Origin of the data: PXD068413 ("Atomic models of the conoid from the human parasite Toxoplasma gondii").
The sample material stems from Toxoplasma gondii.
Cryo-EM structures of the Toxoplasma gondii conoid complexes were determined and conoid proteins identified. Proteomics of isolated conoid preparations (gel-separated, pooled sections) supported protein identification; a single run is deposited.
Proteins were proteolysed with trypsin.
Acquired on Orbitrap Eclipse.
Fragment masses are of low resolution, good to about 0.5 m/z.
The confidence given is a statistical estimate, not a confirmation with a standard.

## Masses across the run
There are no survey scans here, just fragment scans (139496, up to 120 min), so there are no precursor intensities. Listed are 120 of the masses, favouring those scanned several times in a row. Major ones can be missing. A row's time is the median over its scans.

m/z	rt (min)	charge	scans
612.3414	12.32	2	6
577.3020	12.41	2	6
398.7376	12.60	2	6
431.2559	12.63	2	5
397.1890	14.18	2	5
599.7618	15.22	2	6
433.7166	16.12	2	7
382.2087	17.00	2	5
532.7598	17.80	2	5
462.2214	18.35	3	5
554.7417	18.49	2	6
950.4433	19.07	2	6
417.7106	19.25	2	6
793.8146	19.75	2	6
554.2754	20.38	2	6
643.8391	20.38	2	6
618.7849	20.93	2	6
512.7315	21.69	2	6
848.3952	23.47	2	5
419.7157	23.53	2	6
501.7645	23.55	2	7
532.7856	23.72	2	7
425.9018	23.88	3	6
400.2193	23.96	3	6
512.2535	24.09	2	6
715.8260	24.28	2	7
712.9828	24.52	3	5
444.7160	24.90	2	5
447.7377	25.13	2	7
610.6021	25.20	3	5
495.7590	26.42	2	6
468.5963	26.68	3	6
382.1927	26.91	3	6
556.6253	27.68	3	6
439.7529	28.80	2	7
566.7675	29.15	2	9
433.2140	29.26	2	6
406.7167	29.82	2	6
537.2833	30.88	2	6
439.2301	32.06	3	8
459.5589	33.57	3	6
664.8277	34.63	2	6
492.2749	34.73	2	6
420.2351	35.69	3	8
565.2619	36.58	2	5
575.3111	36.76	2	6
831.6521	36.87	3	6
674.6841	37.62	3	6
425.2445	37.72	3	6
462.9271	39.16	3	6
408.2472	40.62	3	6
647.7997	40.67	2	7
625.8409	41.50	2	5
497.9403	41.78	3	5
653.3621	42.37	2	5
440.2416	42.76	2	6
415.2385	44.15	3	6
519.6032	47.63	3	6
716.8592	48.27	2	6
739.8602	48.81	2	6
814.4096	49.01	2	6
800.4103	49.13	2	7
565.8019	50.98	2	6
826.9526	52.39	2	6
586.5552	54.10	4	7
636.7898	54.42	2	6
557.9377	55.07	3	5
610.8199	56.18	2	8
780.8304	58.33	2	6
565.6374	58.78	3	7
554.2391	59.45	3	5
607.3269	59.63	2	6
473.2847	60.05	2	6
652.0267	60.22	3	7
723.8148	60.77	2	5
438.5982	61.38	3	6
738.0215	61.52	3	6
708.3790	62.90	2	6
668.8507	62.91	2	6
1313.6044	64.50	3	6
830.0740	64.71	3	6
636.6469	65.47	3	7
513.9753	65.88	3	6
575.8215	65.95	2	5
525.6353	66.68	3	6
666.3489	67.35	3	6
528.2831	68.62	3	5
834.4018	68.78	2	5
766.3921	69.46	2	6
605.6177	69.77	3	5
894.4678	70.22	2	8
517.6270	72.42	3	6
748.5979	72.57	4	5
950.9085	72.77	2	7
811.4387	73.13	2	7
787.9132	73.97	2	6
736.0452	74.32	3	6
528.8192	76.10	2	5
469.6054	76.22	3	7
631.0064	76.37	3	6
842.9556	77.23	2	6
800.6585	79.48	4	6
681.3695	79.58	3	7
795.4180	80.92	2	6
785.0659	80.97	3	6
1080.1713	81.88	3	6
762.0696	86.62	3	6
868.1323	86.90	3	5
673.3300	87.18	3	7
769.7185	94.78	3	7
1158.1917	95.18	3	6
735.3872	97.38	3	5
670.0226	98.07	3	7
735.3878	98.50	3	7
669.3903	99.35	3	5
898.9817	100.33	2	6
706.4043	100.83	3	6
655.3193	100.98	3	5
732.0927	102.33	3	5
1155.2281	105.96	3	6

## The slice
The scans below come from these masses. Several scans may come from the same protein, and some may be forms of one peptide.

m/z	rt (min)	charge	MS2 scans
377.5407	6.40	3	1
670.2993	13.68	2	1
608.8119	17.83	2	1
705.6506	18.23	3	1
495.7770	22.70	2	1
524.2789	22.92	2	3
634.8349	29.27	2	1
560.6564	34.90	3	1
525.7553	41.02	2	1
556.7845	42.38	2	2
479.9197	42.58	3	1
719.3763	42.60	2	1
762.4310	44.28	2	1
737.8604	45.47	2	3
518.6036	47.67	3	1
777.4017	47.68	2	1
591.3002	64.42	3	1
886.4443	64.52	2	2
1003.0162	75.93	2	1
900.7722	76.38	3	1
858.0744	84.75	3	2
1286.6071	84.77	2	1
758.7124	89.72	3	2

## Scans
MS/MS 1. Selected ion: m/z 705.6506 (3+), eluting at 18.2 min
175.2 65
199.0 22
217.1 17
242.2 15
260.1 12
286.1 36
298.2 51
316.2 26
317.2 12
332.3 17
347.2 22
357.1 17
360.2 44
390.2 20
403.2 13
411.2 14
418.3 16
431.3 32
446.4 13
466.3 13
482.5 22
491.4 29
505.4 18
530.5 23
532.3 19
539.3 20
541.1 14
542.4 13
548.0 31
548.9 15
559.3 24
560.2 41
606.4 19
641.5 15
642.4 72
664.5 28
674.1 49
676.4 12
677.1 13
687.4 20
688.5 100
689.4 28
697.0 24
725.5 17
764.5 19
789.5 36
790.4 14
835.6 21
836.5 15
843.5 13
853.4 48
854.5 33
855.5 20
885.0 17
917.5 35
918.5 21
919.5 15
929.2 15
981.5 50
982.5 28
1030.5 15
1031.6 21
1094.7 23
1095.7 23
Putative IDs:
1. SGDSSSVRGEASC[+57.0215]ASATSGVSR (confidence 90%)
From: Uncharacterized protein (TGRH88_074240, A0A7J6K3S5)
Fragment ions: y1 175.2, y5 505.4, y6 606.4, y8 764.5, y9 835.6, y18++ 885.0, b3 260.1, b4 347.2, b14++ 676.4, b3-H2O 242.2, y4 or y9++ 418.3

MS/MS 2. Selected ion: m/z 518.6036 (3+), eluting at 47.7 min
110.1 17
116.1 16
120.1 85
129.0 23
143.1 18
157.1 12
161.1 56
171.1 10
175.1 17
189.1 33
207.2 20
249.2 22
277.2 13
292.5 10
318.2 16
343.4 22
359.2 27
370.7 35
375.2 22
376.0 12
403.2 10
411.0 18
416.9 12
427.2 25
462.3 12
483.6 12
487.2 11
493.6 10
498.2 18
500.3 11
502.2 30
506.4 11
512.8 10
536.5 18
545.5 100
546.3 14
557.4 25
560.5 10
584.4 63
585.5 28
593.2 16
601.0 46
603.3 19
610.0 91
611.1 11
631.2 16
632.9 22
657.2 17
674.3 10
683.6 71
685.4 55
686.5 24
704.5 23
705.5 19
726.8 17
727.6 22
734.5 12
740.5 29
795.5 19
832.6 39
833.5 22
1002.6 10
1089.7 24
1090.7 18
Putative IDs:
1. TSFESGLFTPKPSR (confidence 99%)
From: Uncharacterized protein (TGRH88_074240, A0A7J6K3S5)
Fragment ions: y1 175.1, y3 359.2, y5 584.4, y6 685.4, y6++ 343.4, y7 832.6, y7++ 416.9, y9 1002.6, y9++ 502.2, y10 1089.7, y10++ 545.5, y11++ 610.0, y12++ 683.6, y13++ 726.8, b2 189.1, y11-H2O++ 601.0, b2-H2O 171.1, b3-H2O 318.2, a2 161.1, precursor-H2O+++ 512.8, Imm-F 120.1, y5 iso1 585.5, y6 iso1 686.5, y7 iso1 833.5, y10 iso1 1090.7

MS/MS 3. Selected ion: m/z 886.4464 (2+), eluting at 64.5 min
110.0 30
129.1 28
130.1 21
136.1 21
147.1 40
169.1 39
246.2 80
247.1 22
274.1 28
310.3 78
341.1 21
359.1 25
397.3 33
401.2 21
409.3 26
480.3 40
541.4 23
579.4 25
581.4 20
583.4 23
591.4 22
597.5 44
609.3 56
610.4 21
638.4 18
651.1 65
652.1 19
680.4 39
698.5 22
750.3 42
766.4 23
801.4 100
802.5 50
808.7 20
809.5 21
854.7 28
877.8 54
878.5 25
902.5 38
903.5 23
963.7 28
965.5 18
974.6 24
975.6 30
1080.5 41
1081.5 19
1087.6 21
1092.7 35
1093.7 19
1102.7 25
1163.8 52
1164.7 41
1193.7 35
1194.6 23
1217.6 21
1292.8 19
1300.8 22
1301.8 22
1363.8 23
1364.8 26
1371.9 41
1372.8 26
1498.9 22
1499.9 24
Putative IDs:
1. ENDLHAEGVDLVAVYK (confidence 99%)
From: Uncharacterized protein (TGRH88_074240, A0A7J6K3S5)
Fragment ions: y1 147.1, y2 310.3, y3 409.3, y4 480.3, y5 579.4, y9 963.7, y10 1092.7, y11 1163.8, y12 1300.8, y12++ 651.1, b3 359.1, b5 609.3, b6 680.4, b7 809.5, b9 965.5, b10 1080.5, b11 1193.7, b11++ 597.5, b12 1292.8, b13 1363.8, y1-H2O 129.1, y13-H2O++ 698.5, b3-H2O 341.1, b5-H2O 591.4, a5 581.4, precursor-H2O++ 877.8, Imm-H 110.0, Imm-Y 136.1, b5 iso1 610.4, b10 iso1 1081.5, y10 iso1 1093.7, y11 iso1 1164.7, b11 iso1 1194.6, y12 iso1 1301.8

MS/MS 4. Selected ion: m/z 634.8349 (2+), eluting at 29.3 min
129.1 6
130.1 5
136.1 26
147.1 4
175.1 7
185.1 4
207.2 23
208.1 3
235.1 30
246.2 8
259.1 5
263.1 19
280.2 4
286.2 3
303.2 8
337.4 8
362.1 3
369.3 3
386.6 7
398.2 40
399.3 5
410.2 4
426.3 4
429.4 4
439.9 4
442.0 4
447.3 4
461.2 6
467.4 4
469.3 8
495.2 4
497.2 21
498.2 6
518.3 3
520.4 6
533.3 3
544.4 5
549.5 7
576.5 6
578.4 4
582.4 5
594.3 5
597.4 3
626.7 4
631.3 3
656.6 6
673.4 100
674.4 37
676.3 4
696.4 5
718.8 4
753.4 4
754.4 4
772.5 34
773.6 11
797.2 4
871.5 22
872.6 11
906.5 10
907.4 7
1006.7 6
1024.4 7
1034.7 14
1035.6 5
Putative IDs:
1. SFYVVPGSEKR (confidence 99%)
From: Uncharacterized protein (TGRH88_074240, A0A7J6K3S5)
Fragment ions: y1 175.1, y2 303.2, y5 576.5, y6 673.4, y7 772.5, y8 871.5, y9 1034.7, b2 235.1, b3 398.2, b4 497.2, y2-NH3 286.2, b5-H2O 578.4, a2 207.2, a4 469.3, Imm-Y 136.1, b3 iso1 399.3, b4 iso1 498.2, y6 iso1 674.4, y7 iso1 773.6, y8 iso1 872.6, y9 iso1 1035.6

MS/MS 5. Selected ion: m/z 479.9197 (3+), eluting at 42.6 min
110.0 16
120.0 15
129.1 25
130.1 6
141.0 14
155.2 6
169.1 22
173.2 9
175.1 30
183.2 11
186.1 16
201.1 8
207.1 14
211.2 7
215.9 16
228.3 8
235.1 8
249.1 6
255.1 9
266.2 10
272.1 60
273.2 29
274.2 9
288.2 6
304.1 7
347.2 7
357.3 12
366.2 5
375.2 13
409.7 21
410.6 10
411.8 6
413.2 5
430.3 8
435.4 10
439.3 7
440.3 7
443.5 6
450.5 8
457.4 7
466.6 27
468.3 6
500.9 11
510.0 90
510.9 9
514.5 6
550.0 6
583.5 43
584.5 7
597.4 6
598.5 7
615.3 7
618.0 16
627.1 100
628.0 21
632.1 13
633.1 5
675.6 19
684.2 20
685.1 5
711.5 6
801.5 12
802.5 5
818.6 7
Putative IDs:
1. ANSFSLSVSDVRR (confidence 99%)
From: Uncharacterized protein (TGRH88_074240, A0A7J6K3S5)
Fragment ions: y1 175.1, y3 430.3, y3++ 215.9, y6++ 366.2, y7 818.6, y7++ 409.7, y8++ 466.6, y9++ 510.0, y10++ 583.5, y11++ 627.1, y12++ 684.2, b2 186.1, y3-NH3 413.2, y5-NH3 615.3, y11-H2O++ 618.0, b2-NH3 169.1, b3-H2O 255.1, Imm-F 120.0

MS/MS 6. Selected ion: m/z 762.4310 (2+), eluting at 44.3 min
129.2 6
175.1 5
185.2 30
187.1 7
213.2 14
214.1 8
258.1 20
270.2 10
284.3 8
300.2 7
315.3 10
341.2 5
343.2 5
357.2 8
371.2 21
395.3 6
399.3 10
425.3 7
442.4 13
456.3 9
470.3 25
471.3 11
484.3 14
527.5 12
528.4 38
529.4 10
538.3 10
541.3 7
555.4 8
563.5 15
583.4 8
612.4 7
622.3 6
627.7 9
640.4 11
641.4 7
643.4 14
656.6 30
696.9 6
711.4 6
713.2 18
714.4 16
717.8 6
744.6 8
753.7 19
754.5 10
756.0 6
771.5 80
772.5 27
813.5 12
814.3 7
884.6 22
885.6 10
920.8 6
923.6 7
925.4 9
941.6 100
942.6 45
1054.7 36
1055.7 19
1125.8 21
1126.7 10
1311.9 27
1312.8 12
Putative IDs:
1. VLGEALGLGADGRPAK (confidence 99%)
From: Uncharacterized protein (TGRH88_074240, A0A7J6K3S5)
Fragment ions: y3 315.3, y4 471.3, y5 528.4, y6 643.4, y8 771.5, y9 884.6, y10 941.6, y11 1054.7, y12 1125.8, y12++ 563.5, y14 1311.9, y14++ 656.6, y15++ 713.2, b2 213.2, b3 270.2, b4 399.3, b5 470.3, b6 583.4, b7 640.4, y1-H2O 129.2, y10-H2O 923.6, b7-H2O 622.3, a2 185.2, a4 371.2, a5 442.4, a6 555.4, a7 612.4, precursor-H2O++ 753.7, y5 iso1 529.4, y8 iso1 772.5, y9 iso1 885.6, y10 iso1 942.6, y11 iso1 1055.7, y12 iso1 1126.7, y14 iso1 1312.8

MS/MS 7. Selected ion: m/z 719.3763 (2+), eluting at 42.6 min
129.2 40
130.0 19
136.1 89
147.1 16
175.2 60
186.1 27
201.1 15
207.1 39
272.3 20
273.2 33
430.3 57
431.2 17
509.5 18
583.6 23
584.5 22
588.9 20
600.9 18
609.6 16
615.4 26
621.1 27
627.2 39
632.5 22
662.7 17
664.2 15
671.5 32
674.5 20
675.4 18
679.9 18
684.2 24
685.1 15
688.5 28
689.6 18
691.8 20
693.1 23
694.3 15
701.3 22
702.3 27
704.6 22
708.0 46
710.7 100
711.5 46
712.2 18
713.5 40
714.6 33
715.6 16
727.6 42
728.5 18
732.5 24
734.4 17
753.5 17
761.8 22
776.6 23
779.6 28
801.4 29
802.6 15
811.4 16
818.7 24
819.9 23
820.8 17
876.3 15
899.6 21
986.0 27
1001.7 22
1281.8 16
Same neutral mass as scan 5, at another charge and at about the same time. Shared peaks include scan 5's b2, y1, y3, y7, y10++, y11++ and y12++.
Putative IDs:
1. ANSFSLSVSDVRR (confidence 99%)
From: Uncharacterized protein (TGRH88_074240, A0A7J6K3S5)
Fragment ions: y1 175.2, y3 430.3, y5 632.5, y7 818.7, y10++ 583.6, y11++ 627.2, y12++ 684.2, b2 186.1, b3 273.2, y5-NH3 615.4, y7-NH3 801.4, precursor-H2O++ 710.7, y3 iso1 431.2, y7-NH3 iso1 802.6

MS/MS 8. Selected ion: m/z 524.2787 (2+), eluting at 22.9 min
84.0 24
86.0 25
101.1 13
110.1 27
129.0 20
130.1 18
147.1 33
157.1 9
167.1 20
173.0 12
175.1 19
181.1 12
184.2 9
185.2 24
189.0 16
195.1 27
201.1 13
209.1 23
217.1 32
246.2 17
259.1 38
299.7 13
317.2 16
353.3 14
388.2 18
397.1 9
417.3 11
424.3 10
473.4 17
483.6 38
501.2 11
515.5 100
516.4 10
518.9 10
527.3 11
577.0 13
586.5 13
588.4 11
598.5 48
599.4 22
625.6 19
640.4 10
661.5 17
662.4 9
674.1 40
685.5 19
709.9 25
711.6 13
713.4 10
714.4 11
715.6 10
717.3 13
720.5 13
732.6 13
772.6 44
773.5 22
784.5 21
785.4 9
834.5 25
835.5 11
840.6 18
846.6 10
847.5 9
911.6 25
Putative IDs:
1. QM[+15.9949]SSPLAAVK (confidence 99%)
From: Uncharacterized protein (TGRH88_074240, A0A7J6K3S5)
Fragment ions: y1 147.1, y2 246.2, y3 317.2, y4 388.2, y5 501.2, y6 598.5, y7 685.5, y8 772.6, b2-NH3 259.1, b7-H2O 713.4, b7-NH3 714.4, b8-H2O 784.5, a1 101.1, precursor-H2O++ 515.5, Imm-L/I 86.0, y6 iso1 599.4, y8 iso1 773.5

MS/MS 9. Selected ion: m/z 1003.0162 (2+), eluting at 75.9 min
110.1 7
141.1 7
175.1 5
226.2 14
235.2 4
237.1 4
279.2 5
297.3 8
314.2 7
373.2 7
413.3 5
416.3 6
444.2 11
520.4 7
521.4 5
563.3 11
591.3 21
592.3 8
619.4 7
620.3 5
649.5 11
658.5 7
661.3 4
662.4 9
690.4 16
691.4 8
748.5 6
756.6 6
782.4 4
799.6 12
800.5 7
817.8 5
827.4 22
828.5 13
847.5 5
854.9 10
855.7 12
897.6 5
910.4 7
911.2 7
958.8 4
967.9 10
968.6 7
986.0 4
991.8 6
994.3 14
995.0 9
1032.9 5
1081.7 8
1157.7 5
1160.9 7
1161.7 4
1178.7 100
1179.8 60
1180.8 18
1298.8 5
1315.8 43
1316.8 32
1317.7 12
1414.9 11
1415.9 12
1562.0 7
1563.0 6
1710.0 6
Putative IDs:
1. APQFFVHPSFVSAASLGSR (confidence 99%)
From: Uncharacterized protein (TGRH88_074240, A0A7J6K3S5)
Fragment ions: y1 175.1, y7 661.3, y8 748.5, y9 847.5, y11 1081.7, y12 1178.7, y13 1315.8, y13++ 658.5, y14 1414.9, y15 1562.0, y16++ 854.9, y18++ 967.9, b3 297.3, b4 444.2, b5 591.3, b6 690.4, b7 827.4, b13 1415.9, y12-NH3 1161.7, y13-NH3 1298.8, y13-H2O++ 649.5, b3-H2O 279.2, a2 141.1, a4 416.3, a5 563.3, a6 662.4, a7 799.6, precursor-H2O++ 994.3, Imm-H 110.1, b5 iso1 592.3, b6 iso1 691.4, b7 iso1 828.5, y12 iso1 1179.8, y13 iso1 1316.8, y15 iso1 1563.0

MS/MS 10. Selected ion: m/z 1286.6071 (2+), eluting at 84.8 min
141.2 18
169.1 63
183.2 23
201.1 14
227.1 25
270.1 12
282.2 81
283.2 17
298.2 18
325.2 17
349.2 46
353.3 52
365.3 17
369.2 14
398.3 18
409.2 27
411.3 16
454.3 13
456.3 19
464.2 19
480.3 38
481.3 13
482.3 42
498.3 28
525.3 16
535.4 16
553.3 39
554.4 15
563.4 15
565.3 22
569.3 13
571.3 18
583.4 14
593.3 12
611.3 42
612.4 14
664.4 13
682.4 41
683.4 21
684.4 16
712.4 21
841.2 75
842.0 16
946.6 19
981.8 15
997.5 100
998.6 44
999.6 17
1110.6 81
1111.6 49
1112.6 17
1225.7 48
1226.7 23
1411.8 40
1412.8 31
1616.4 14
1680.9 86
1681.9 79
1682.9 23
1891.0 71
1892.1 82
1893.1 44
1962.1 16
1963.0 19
Putative IDs:
1. EAEPALAPLPGDADDLPSTFTDSSR (confidence 99%)
From: Uncharacterized protein (TGRH88_074240, A0A7J6K3S5)
Fragment ions: y3 349.2, y4 464.2, y5 565.3, y6 712.4, y9 997.5, y10 1110.6, y11 1225.7, y13 1411.8, y16 1680.9, y16++ 841.2, y18 1891.0, y19 1962.1, y19++ 981.8, b2 201.1, b5 498.3, b6 611.3, b7 682.4, b2-H2O 183.2, b4-H2O 409.2, b5-H2O 480.3, b6-H2O 593.3, b7-H2O 664.4, a6 583.4, b5-H2O iso1 481.3, b6 iso1 612.4, b7 iso1 683.4, y9 iso1 998.6, y10 iso1 1111.6, y11 iso1 1226.7, y13 iso1 1412.8, y16 iso1 1681.9, y18 iso1 1892.1, y19 iso1 1963.0

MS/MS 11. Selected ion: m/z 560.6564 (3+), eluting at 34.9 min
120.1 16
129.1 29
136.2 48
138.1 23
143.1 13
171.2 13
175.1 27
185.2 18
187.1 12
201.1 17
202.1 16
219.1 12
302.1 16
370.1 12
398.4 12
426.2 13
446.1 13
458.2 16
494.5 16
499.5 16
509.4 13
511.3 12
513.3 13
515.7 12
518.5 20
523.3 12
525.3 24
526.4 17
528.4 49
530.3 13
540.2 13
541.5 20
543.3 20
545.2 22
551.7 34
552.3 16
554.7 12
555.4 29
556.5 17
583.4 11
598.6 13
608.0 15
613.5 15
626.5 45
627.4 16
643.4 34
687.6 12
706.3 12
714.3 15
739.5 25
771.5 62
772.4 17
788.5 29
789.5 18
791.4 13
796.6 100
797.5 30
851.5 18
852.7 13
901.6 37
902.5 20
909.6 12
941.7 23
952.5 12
Relative to scan 6, this peptide measures about 156.10 Da heavier. Recurring here: that scan's y5, y6, y8 and y10. Moved by the same mass: that scan's b4 to 555.4 (b5 here), b5 to 626.5 (b6 here), b6 to 739.5 (b7 here), b7 to 796.6 (b8 here).
Putative IDs:
1. RVLGEALGLGADGRPAK (confidence 99%)
From: Uncharacterized protein (TGRH88_074240, A0A7J6K3S5)
Fragment ions: y5 528.4, y6 643.4, y7 714.3, y8 771.5, y10 941.7, b5 555.4, b6 626.5, b7 739.5, b8 796.6, b9 909.6, a4 398.4, b6 iso1 627.4, y8 iso1 772.4, b8 iso1 797.5

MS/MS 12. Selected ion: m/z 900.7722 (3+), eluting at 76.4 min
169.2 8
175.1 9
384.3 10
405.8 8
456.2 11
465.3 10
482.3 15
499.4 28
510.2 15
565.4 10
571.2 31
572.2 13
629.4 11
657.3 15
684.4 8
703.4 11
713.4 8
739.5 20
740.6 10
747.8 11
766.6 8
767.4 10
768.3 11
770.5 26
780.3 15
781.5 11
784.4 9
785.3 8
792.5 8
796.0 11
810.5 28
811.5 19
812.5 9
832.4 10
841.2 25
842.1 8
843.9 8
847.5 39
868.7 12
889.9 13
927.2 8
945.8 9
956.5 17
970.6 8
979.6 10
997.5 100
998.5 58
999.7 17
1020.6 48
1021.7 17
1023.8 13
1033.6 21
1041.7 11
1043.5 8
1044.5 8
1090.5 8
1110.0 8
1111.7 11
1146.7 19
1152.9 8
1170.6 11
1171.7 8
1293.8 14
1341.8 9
Relative to scan 10, the neutral mass is about 128.10 Da heavier. Recurring here: that scan's y5, y9 and y16++. Shifted by that mass: that scan's b6 to 739.5 (b7 here), b7 to 810.5 (b8 here).
Putative IDs:
1. KEAEPALAPLPGDADDLPSTFTDSSR (confidence 90%)
From: Uncharacterized protein (TGRH88_074240, A0A7J6K3S5)
Fragment ions: y1 175.1, y5 565.4, y9 997.5, y9++ 499.4, y16++ 841.2, b7 739.5, b8 810.5, b8++ 405.8, b10 1020.6, b16++ 796.0, y9-H2O 979.6, a12 1146.7, b7 iso1 740.6, y9 iso1 998.5, b10 iso1 1021.7

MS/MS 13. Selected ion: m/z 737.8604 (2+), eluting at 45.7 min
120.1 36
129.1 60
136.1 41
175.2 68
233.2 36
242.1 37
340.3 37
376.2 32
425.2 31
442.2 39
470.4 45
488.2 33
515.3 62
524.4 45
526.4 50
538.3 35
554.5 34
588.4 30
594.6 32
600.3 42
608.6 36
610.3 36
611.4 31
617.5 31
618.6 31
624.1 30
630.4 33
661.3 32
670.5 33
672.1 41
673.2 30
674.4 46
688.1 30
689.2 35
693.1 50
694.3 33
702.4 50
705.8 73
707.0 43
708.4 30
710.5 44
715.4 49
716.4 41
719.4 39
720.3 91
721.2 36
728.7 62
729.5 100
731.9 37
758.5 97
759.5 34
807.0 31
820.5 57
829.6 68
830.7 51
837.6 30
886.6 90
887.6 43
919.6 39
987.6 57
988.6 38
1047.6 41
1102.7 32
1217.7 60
Putative IDs:
1. SGIDDTGAGADAGVLR (confidence 99%)
From: Uncharacterized protein (TGRH88_074240, A0A7J6K3S5)
Fragment ions: y1 175.2, y5 515.3, y6 630.4, y8 758.5, y9 829.6, y10 886.6, y11 987.6, y12 1102.7, y13 1217.7, b5 488.2, y8 iso1 759.5, y10 iso1 887.6, y11 iso1 988.6

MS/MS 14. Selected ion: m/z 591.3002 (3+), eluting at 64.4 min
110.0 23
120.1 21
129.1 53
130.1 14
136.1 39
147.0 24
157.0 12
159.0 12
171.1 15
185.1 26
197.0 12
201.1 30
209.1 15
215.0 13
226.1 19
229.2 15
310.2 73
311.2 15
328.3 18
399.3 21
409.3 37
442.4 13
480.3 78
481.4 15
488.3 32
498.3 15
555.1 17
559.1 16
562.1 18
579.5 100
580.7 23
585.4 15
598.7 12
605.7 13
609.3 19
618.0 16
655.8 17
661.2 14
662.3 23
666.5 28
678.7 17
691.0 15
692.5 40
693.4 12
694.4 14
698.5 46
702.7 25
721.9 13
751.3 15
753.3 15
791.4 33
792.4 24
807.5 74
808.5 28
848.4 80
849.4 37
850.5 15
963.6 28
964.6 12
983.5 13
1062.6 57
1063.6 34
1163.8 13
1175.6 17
Same neutral mass as scan 3, in a different charge state and at about the same time. Shared peaks include that scan's b5, y1, y2, y3, y4, y5, y9 and y11.
Putative IDs:
1. ENDLHAEGVDLVAVYK (confidence 99%)
From: Uncharacterized protein (TGRH88_074240, A0A7J6K3S5)
Fragment ions: y1 147.0, y2 310.2, y3 409.3, y4 480.3, y5 579.5, y6 692.5, y7 807.5, y9 963.6, y11 1163.8, b5 609.3, y1-H2O 129.1, b2-H2O 226.1, b6-H2O 662.3, b7-H2O 791.4, b8-H2O 848.4, b11-H2O 1175.6, precursor-H2O+++ 585.4, Imm-H 110.0, Imm-Y 136.1, y4 iso1 481.4, y5 iso1 580.7, y6 iso1 693.4, y7 iso1 808.5, b8-H2O iso1 849.4, y9 iso1 964.6

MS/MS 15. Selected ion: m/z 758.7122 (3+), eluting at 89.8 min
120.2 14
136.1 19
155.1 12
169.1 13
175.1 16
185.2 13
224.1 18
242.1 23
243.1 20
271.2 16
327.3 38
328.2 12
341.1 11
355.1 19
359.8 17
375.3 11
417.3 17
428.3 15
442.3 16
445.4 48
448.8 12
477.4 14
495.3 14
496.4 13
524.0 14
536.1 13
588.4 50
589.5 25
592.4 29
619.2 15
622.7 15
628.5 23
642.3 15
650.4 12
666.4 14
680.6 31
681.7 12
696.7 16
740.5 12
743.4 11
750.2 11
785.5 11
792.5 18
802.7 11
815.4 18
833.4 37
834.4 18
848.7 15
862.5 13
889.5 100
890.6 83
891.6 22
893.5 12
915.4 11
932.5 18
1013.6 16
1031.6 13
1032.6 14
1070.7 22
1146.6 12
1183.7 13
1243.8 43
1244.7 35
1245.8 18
Putative IDs:
1. QAASTC[+57.0215]VDVVPSGIPGFPGWTK (confidence 90%)
From: Uncharacterized protein (TGRH88_074240, A0A7J6K3S5)
Fragment ions: y5 588.4, y7 792.5, y8 889.5, y8++ 445.4, y11 1146.6, y12 1243.8, y12++ 622.7, b3 271.2, b6 619.2, b8 833.4, b9 932.5, b10 1031.6, b8-H2O 815.4, b8++ or y3-NH3 417.3, Imm-F 120.2, y5 iso1 589.5, b8 iso1 834.4, y12 iso1 1244.7

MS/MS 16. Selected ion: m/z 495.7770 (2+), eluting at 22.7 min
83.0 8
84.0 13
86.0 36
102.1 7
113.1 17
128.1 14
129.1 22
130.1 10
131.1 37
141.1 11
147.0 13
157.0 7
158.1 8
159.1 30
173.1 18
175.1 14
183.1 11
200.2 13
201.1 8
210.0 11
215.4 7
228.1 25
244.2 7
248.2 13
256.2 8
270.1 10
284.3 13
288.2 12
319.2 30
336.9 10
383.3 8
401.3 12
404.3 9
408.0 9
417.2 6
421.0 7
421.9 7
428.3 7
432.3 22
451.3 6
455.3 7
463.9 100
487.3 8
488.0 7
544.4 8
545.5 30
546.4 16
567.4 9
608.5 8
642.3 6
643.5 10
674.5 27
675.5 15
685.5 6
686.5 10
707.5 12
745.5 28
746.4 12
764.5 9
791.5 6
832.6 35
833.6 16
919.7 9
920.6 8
Putative IDs:
1. ASSAELLATK (confidence 99%)
From: Uncharacterized protein (TGRH88_074240, A0A7J6K3S5)
Fragment ions: y1 147.0, y2 248.2, y3 319.2, y4 432.3, y5 545.5, y6 674.5, y7 745.5, y8 832.6, y8++ 417.2, b2 159.1, y1-H2O 129.1, y9-H2O++ 451.3, b2-H2O 141.1, b3-H2O 228.1, b5-H2O 428.3, a2 131.1, Imm-L/I 86.0, y6 iso1 675.5, y7 iso1 746.4, y8 iso1 833.6

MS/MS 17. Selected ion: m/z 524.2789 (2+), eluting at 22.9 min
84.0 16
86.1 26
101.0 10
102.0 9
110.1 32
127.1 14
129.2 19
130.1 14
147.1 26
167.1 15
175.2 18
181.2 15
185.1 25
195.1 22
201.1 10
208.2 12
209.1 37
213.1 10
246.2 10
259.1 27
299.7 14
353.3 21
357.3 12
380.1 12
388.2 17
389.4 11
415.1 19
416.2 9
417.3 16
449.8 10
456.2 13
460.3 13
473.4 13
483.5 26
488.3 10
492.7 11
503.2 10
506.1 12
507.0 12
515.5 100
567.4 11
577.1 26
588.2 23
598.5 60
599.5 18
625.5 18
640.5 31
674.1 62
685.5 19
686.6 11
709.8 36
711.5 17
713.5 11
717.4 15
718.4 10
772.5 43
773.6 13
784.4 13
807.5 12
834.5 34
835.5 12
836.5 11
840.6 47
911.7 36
The same precursor as scan 8 and at about the same time. Shared peaks include that scan's y1, y2, y4, y6, y7 and y8.
Putative IDs:
1. QM[+15.9949]SSPLAAVK (confidence 99%)
From: Uncharacterized protein (TGRH88_074240, A0A7J6K3S5)
Fragment ions: y1 147.1, y2 246.2, y4 388.2, y6 598.5, y7 685.5, y8 772.5, y9++ 460.3, y1-H2O 129.2, b2-NH3 259.1, b8-H2O 784.4, a1 101.0, precursor-H2O++ 515.5, Imm-L/I 86.1, y6 iso1 599.5, y7 iso1 686.6, y8 iso1 773.6

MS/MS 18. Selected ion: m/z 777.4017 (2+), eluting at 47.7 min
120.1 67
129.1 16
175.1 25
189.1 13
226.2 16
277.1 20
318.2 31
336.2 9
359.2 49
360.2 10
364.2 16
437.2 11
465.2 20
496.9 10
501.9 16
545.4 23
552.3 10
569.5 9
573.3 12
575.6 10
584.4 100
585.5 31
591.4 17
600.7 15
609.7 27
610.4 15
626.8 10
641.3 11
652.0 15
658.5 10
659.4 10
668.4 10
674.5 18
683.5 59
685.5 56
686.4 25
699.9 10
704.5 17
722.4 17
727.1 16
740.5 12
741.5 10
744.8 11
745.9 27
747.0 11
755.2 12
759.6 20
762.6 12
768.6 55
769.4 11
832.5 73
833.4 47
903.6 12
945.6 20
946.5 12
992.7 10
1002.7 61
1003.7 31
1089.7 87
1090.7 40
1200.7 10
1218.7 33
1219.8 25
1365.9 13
The same neutral mass as scan 2, in a different charge state and at about the same time. Shared peaks include scan 2's y6, y7, y9, y9++, y10, y10++, y12++ and y13++.
Putative IDs:
1. TSFESGLFTPKPSR (confidence 99%)
From: Uncharacterized protein (TGRH88_074240, A0A7J6K3S5)
Fragment ions: y1 175.1, y3 359.2, y5 584.4, y6 685.5, y7 832.5, y8 945.6, y9 1002.7, y9++ 501.9, y10 1089.7, y10++ 545.4, y11 1218.7, y12 1365.9, y12++ 683.5, y13++ 727.1, b2 189.1, b3 336.2, b4 465.2, b5 552.3, b7 722.4, y6-NH3 668.4, y11-H2O 1200.7, b3-H2O 318.2, b6-H2O 591.4, b7-H2O 704.5, a4 437.2, precursor-H2O++ 768.6, Imm-F 120.1, y3 iso1 360.2, y5 iso1 585.5, y6 iso1 686.4, y7 iso1 833.4, y8 iso1 946.5, y9 iso1 1003.7, y10 iso1 1090.7, y11 iso1 1219.8

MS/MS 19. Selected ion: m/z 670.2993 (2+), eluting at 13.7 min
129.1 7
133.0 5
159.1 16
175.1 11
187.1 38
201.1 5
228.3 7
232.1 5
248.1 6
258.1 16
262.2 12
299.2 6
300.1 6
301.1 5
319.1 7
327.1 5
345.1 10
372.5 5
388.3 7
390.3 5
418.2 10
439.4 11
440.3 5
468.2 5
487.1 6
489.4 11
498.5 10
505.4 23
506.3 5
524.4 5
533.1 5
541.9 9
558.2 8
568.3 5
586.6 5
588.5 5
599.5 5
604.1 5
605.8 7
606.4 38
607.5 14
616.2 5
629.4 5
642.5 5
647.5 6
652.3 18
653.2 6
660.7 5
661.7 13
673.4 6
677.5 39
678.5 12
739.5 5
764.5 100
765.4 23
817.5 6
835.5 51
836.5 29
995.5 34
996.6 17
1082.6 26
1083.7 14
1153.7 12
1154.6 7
Relative to scan 1, the neutral mass is about 775.35 Da lighter. Shared peaks include scan 1's y1, y5, y6, y8 and y9.
Putative IDs:
1. GEASC[+57.0215]ASATSGVSR (confidence 99%)
From: Uncharacterized protein (TGRH88_074240, A0A7J6K3S5)
Fragment ions: y1 175.1, y2 262.2, y5 505.4, y6 606.4, y7 677.5, y8 764.5, y9 835.5, y10 995.5, y10++ 498.5, y11 1082.6, y11++ 541.9, y12 1153.7, b2 187.1, b3 258.1, b4 345.1, y6-H2O 588.5, y10-H2O++ 489.4, b4-H2O 327.1, b5-H2O 487.1, b6-H2O 558.2, a2 159.1, y4 or y9++ 418.2, precursor-H2O++ 661.7, y5 iso1 506.3, y6 iso1 607.5, y7 iso1 678.5, y8 iso1 765.4, y9 iso1 836.5, y10 iso1 996.6, y11 iso1 1083.7, y12 iso1 1154.6

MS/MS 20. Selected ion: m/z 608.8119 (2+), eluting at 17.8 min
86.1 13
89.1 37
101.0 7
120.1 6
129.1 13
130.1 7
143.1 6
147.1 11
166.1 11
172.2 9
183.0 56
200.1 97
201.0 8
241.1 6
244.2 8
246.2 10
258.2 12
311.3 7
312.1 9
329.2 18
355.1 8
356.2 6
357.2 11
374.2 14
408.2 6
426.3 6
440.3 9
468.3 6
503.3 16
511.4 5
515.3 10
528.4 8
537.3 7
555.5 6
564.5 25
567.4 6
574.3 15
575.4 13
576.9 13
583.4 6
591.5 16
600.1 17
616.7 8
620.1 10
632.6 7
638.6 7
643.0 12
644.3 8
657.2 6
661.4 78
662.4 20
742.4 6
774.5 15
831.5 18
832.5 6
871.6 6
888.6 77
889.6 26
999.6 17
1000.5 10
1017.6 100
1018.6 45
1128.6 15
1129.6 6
Putative IDs:
1. AQEGGISAEQVK (confidence 99%)
From: Uncharacterized protein (TGRH88_074240, A0A7J6K3S5)
Fragment ions: y1 147.1, y2 246.2, y3 374.2, y4 503.3, y5 574.3, y6 661.4, y7 774.5, y8 831.5, y9 888.6, y10 1017.6, b2 200.1, b3 329.2, y1-H2O 129.1, y3-NH3 357.2, y6-NH3 644.3, y9-NH3 871.6, y10-H2O 999.6, y11-NH3 1128.6, y11-H2O++ 564.5, b2-NH3 183.0, b3-H2O 311.3, b3-NH3 312.1, b5-NH3 426.3, a2 172.2, precursor-H2O++ 600.1, Imm-L/I 86.1, y6 iso1 662.4, y8 iso1 832.5, y9 iso1 889.6, y10 iso1 1018.6, y11-NH3 iso1 1129.6

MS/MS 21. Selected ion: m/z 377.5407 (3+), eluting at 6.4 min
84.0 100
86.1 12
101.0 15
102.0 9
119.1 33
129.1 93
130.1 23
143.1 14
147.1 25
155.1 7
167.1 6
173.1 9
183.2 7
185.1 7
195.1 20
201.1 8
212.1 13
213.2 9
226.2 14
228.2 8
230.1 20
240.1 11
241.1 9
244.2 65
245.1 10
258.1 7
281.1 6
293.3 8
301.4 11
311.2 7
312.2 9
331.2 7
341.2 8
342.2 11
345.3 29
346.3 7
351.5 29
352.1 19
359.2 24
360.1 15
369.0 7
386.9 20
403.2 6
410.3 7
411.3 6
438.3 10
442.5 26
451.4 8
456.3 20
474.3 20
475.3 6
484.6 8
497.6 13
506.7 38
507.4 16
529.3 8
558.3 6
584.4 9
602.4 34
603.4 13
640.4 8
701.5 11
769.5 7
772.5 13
Putative IDs:
1. TQEAVKETPK (confidence 99%)
From: Uncharacterized protein (TGRH88_074240, A0A7J6K3S5)
Fragment ions: y1 147.1, y2 244.2, y3 345.3, y4 474.3, y5 602.4, y6 701.5, y6++ 351.5, y7 772.5, y7++ 386.9, y8++ 451.4, b2 230.1, b3 359.2, b5 529.3, y1-H2O 129.1, y5-H2O 584.4, b2-H2O 212.1, b3-H2O 341.2, b6-NH3 640.4, a3 331.2, b3-NH3 or y6-H2O++ 342.2, y4 iso1 475.3, y5 iso1 603.4

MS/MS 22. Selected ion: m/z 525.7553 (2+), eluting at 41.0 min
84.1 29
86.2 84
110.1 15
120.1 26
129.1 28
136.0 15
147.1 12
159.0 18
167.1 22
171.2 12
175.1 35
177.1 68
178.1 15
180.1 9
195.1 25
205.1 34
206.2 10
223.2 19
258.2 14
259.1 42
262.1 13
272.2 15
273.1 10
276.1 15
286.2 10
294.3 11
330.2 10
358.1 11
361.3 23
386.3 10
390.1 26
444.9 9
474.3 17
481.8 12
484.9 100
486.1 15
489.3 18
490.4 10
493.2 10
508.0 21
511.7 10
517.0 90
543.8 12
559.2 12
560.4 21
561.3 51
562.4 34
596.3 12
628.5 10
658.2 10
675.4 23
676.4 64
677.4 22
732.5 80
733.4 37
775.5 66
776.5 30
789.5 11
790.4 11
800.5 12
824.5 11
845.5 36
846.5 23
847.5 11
Putative IDs:
1. QM[+15.9949]VDSLWR (confidence 99%)
From: Uncharacterized protein (TGRH88_074240, A0A7J6K3S5)
Fragment ions: y1 175.1, y2 361.3, y3 474.3, y4 561.3, y5 676.4, y6 775.5, b2 276.1, b2-H2O 258.2, b2-NH3 259.1, b3-NH3 358.1, b5-H2O 559.2, precursor-H2O++ 517.0, Imm-L/I 86.2, Imm-W 159.0, y5 iso1 677.4, y6 iso1 776.5

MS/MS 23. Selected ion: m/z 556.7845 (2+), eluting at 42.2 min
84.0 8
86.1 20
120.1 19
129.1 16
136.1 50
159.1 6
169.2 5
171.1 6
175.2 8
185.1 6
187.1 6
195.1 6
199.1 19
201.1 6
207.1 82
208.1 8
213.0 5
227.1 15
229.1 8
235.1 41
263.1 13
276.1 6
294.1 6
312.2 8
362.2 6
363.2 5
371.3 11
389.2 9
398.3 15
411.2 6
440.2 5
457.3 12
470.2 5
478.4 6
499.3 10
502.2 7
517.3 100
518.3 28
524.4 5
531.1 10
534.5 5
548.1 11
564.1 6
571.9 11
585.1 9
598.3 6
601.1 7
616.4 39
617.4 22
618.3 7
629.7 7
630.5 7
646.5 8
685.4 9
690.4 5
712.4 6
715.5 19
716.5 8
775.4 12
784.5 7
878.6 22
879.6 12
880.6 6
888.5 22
Compared with scan 4, the neutral mass is about 156.10 Da lighter. Shared peaks include scan 4's b2 and b3. Shifted by that mass: scan 4's y6 to 517.3 (y5 here), y7 to 616.4 (y6 here), y8 to 715.5 (y7 here), y9 to 878.6 (y8 here).
Putative IDs:
1. SFYVVPGSEK (confidence 99%)
From: Uncharacterized protein (TGRH88_074240, A0A7J6K3S5)
Fragment ions: y2 276.1, y3 363.2, y5 517.3, y6 616.4, y7 715.5, y8 878.6, b2 235.1, b3 398.3, y5-H2O 499.3, a2 207.1, precursor-H2O++ 548.1, Imm-F 120.1, Imm-Y 136.1, y5 iso1 518.3, y7 iso1 716.5, y8 iso1 879.6

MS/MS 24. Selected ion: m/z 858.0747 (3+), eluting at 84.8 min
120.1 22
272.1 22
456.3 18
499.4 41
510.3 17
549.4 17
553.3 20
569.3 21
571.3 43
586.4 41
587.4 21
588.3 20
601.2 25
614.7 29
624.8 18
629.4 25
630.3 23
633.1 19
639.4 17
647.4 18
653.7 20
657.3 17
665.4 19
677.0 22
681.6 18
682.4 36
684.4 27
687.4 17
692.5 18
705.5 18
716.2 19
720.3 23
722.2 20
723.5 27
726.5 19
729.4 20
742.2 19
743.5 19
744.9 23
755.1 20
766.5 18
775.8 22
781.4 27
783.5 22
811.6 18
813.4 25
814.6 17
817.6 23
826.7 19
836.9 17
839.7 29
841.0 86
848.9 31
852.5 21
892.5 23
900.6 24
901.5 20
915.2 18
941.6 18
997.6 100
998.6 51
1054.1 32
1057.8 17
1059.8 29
Same neutral mass as scan 10, at another charge and at about the same time. Shared peaks include scan 10's b7, y9 and y16++.
Putative IDs:
1. EAEPALAPLPGDADDLPSTFTDSSR (confidence 60%)
From: Uncharacterized protein (TGRH88_074240, A0A7J6K3S5), if the peptide is right
Fragment ions: y7 813.4, y8 900.6, y9 997.6, y9++ 499.4, y16++ 841.0, b7 682.4, b9 892.5, b14-H2O++ or b7-NH3 665.4, precursor-H2O+++ 852.5, Imm-F 120.1, y9 iso1 998.6

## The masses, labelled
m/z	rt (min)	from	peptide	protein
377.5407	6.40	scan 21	TQEAVKETPK	Uncharacterized protein (A0A7J6K3S5)
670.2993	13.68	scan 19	GEASC[+57.0215]ASATSGVSR	Uncharacterized protein (A0A7J6K3S5)
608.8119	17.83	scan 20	AQEGGISAEQVK	Uncharacterized protein (A0A7J6K3S5)
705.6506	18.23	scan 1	SGDSSSVRGEASC[+57.0215]ASATSGVSR	Uncharacterized protein (A0A7J6K3S5)
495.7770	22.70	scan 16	ASSAELLATK	Uncharacterized protein (A0A7J6K3S5)
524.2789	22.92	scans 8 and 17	QM[+15.9949]SSPLAAVK	Uncharacterized protein (A0A7J6K3S5)
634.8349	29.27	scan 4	SFYVVPGSEKR	Uncharacterized protein (A0A7J6K3S5)
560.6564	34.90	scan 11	RVLGEALGLGADGRPAK	Uncharacterized protein (A0A7J6K3S5)
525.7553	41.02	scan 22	QM[+15.9949]VDSLWR	Uncharacterized protein (A0A7J6K3S5)
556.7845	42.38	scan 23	SFYVVPGSEK	Uncharacterized protein (A0A7J6K3S5)
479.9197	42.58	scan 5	ANSFSLSVSDVRR	Uncharacterized protein (A0A7J6K3S5)
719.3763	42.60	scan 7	ANSFSLSVSDVRR	Uncharacterized protein (A0A7J6K3S5)
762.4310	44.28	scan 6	VLGEALGLGADGRPAK	Uncharacterized protein (A0A7J6K3S5)
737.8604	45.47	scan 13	SGIDDTGAGADAGVLR	Uncharacterized protein (A0A7J6K3S5)
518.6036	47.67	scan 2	TSFESGLFTPKPSR	Uncharacterized protein (A0A7J6K3S5)
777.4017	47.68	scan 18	TSFESGLFTPKPSR	Uncharacterized protein (A0A7J6K3S5)
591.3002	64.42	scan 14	ENDLHAEGVDLVAVYK	Uncharacterized protein (A0A7J6K3S5)
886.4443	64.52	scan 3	ENDLHAEGVDLVAVYK	Uncharacterized protein (A0A7J6K3S5)
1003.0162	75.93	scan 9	APQFFVHPSFVSAASLGSR	Uncharacterized protein (A0A7J6K3S5)
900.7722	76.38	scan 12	KEAEPALAPLPGDADDLPSTFTDSSR	Uncharacterized protein (A0A7J6K3S5)
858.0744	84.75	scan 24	EAEPALAPLPGDADDLPSTFTDSSR (uncertain)	Uncharacterized protein (A0A7J6K3S5), if the peptide is right
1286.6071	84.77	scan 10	EAEPALAPLPGDADDLPSTFTDSSR	Uncharacterized protein (A0A7J6K3S5)
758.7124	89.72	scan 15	QAASTC[+57.0215]VDVVPSGIPGFPGWTK	Uncharacterized protein (A0A7J6K3S5)

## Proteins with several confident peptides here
- Scans 1, 2, 3, 4, 5, 6, 7, 8, 9, 10, 11, 12, 13, 14, 15, 16, 17, 18, 19, 20, 21, 22 and 23: 19 peptides of Uncharacterized protein (TGRH88_074240, A0A7J6K3S5). These scans cover residues 600-615, 644-672, 732-753, 762-783, 798-811, 821-836, 860-889, 900-909, 1026-1044, 1052-1062, 1220-1229 and 1245-1270 of its 1289 residues. Scan 24 may belong here too.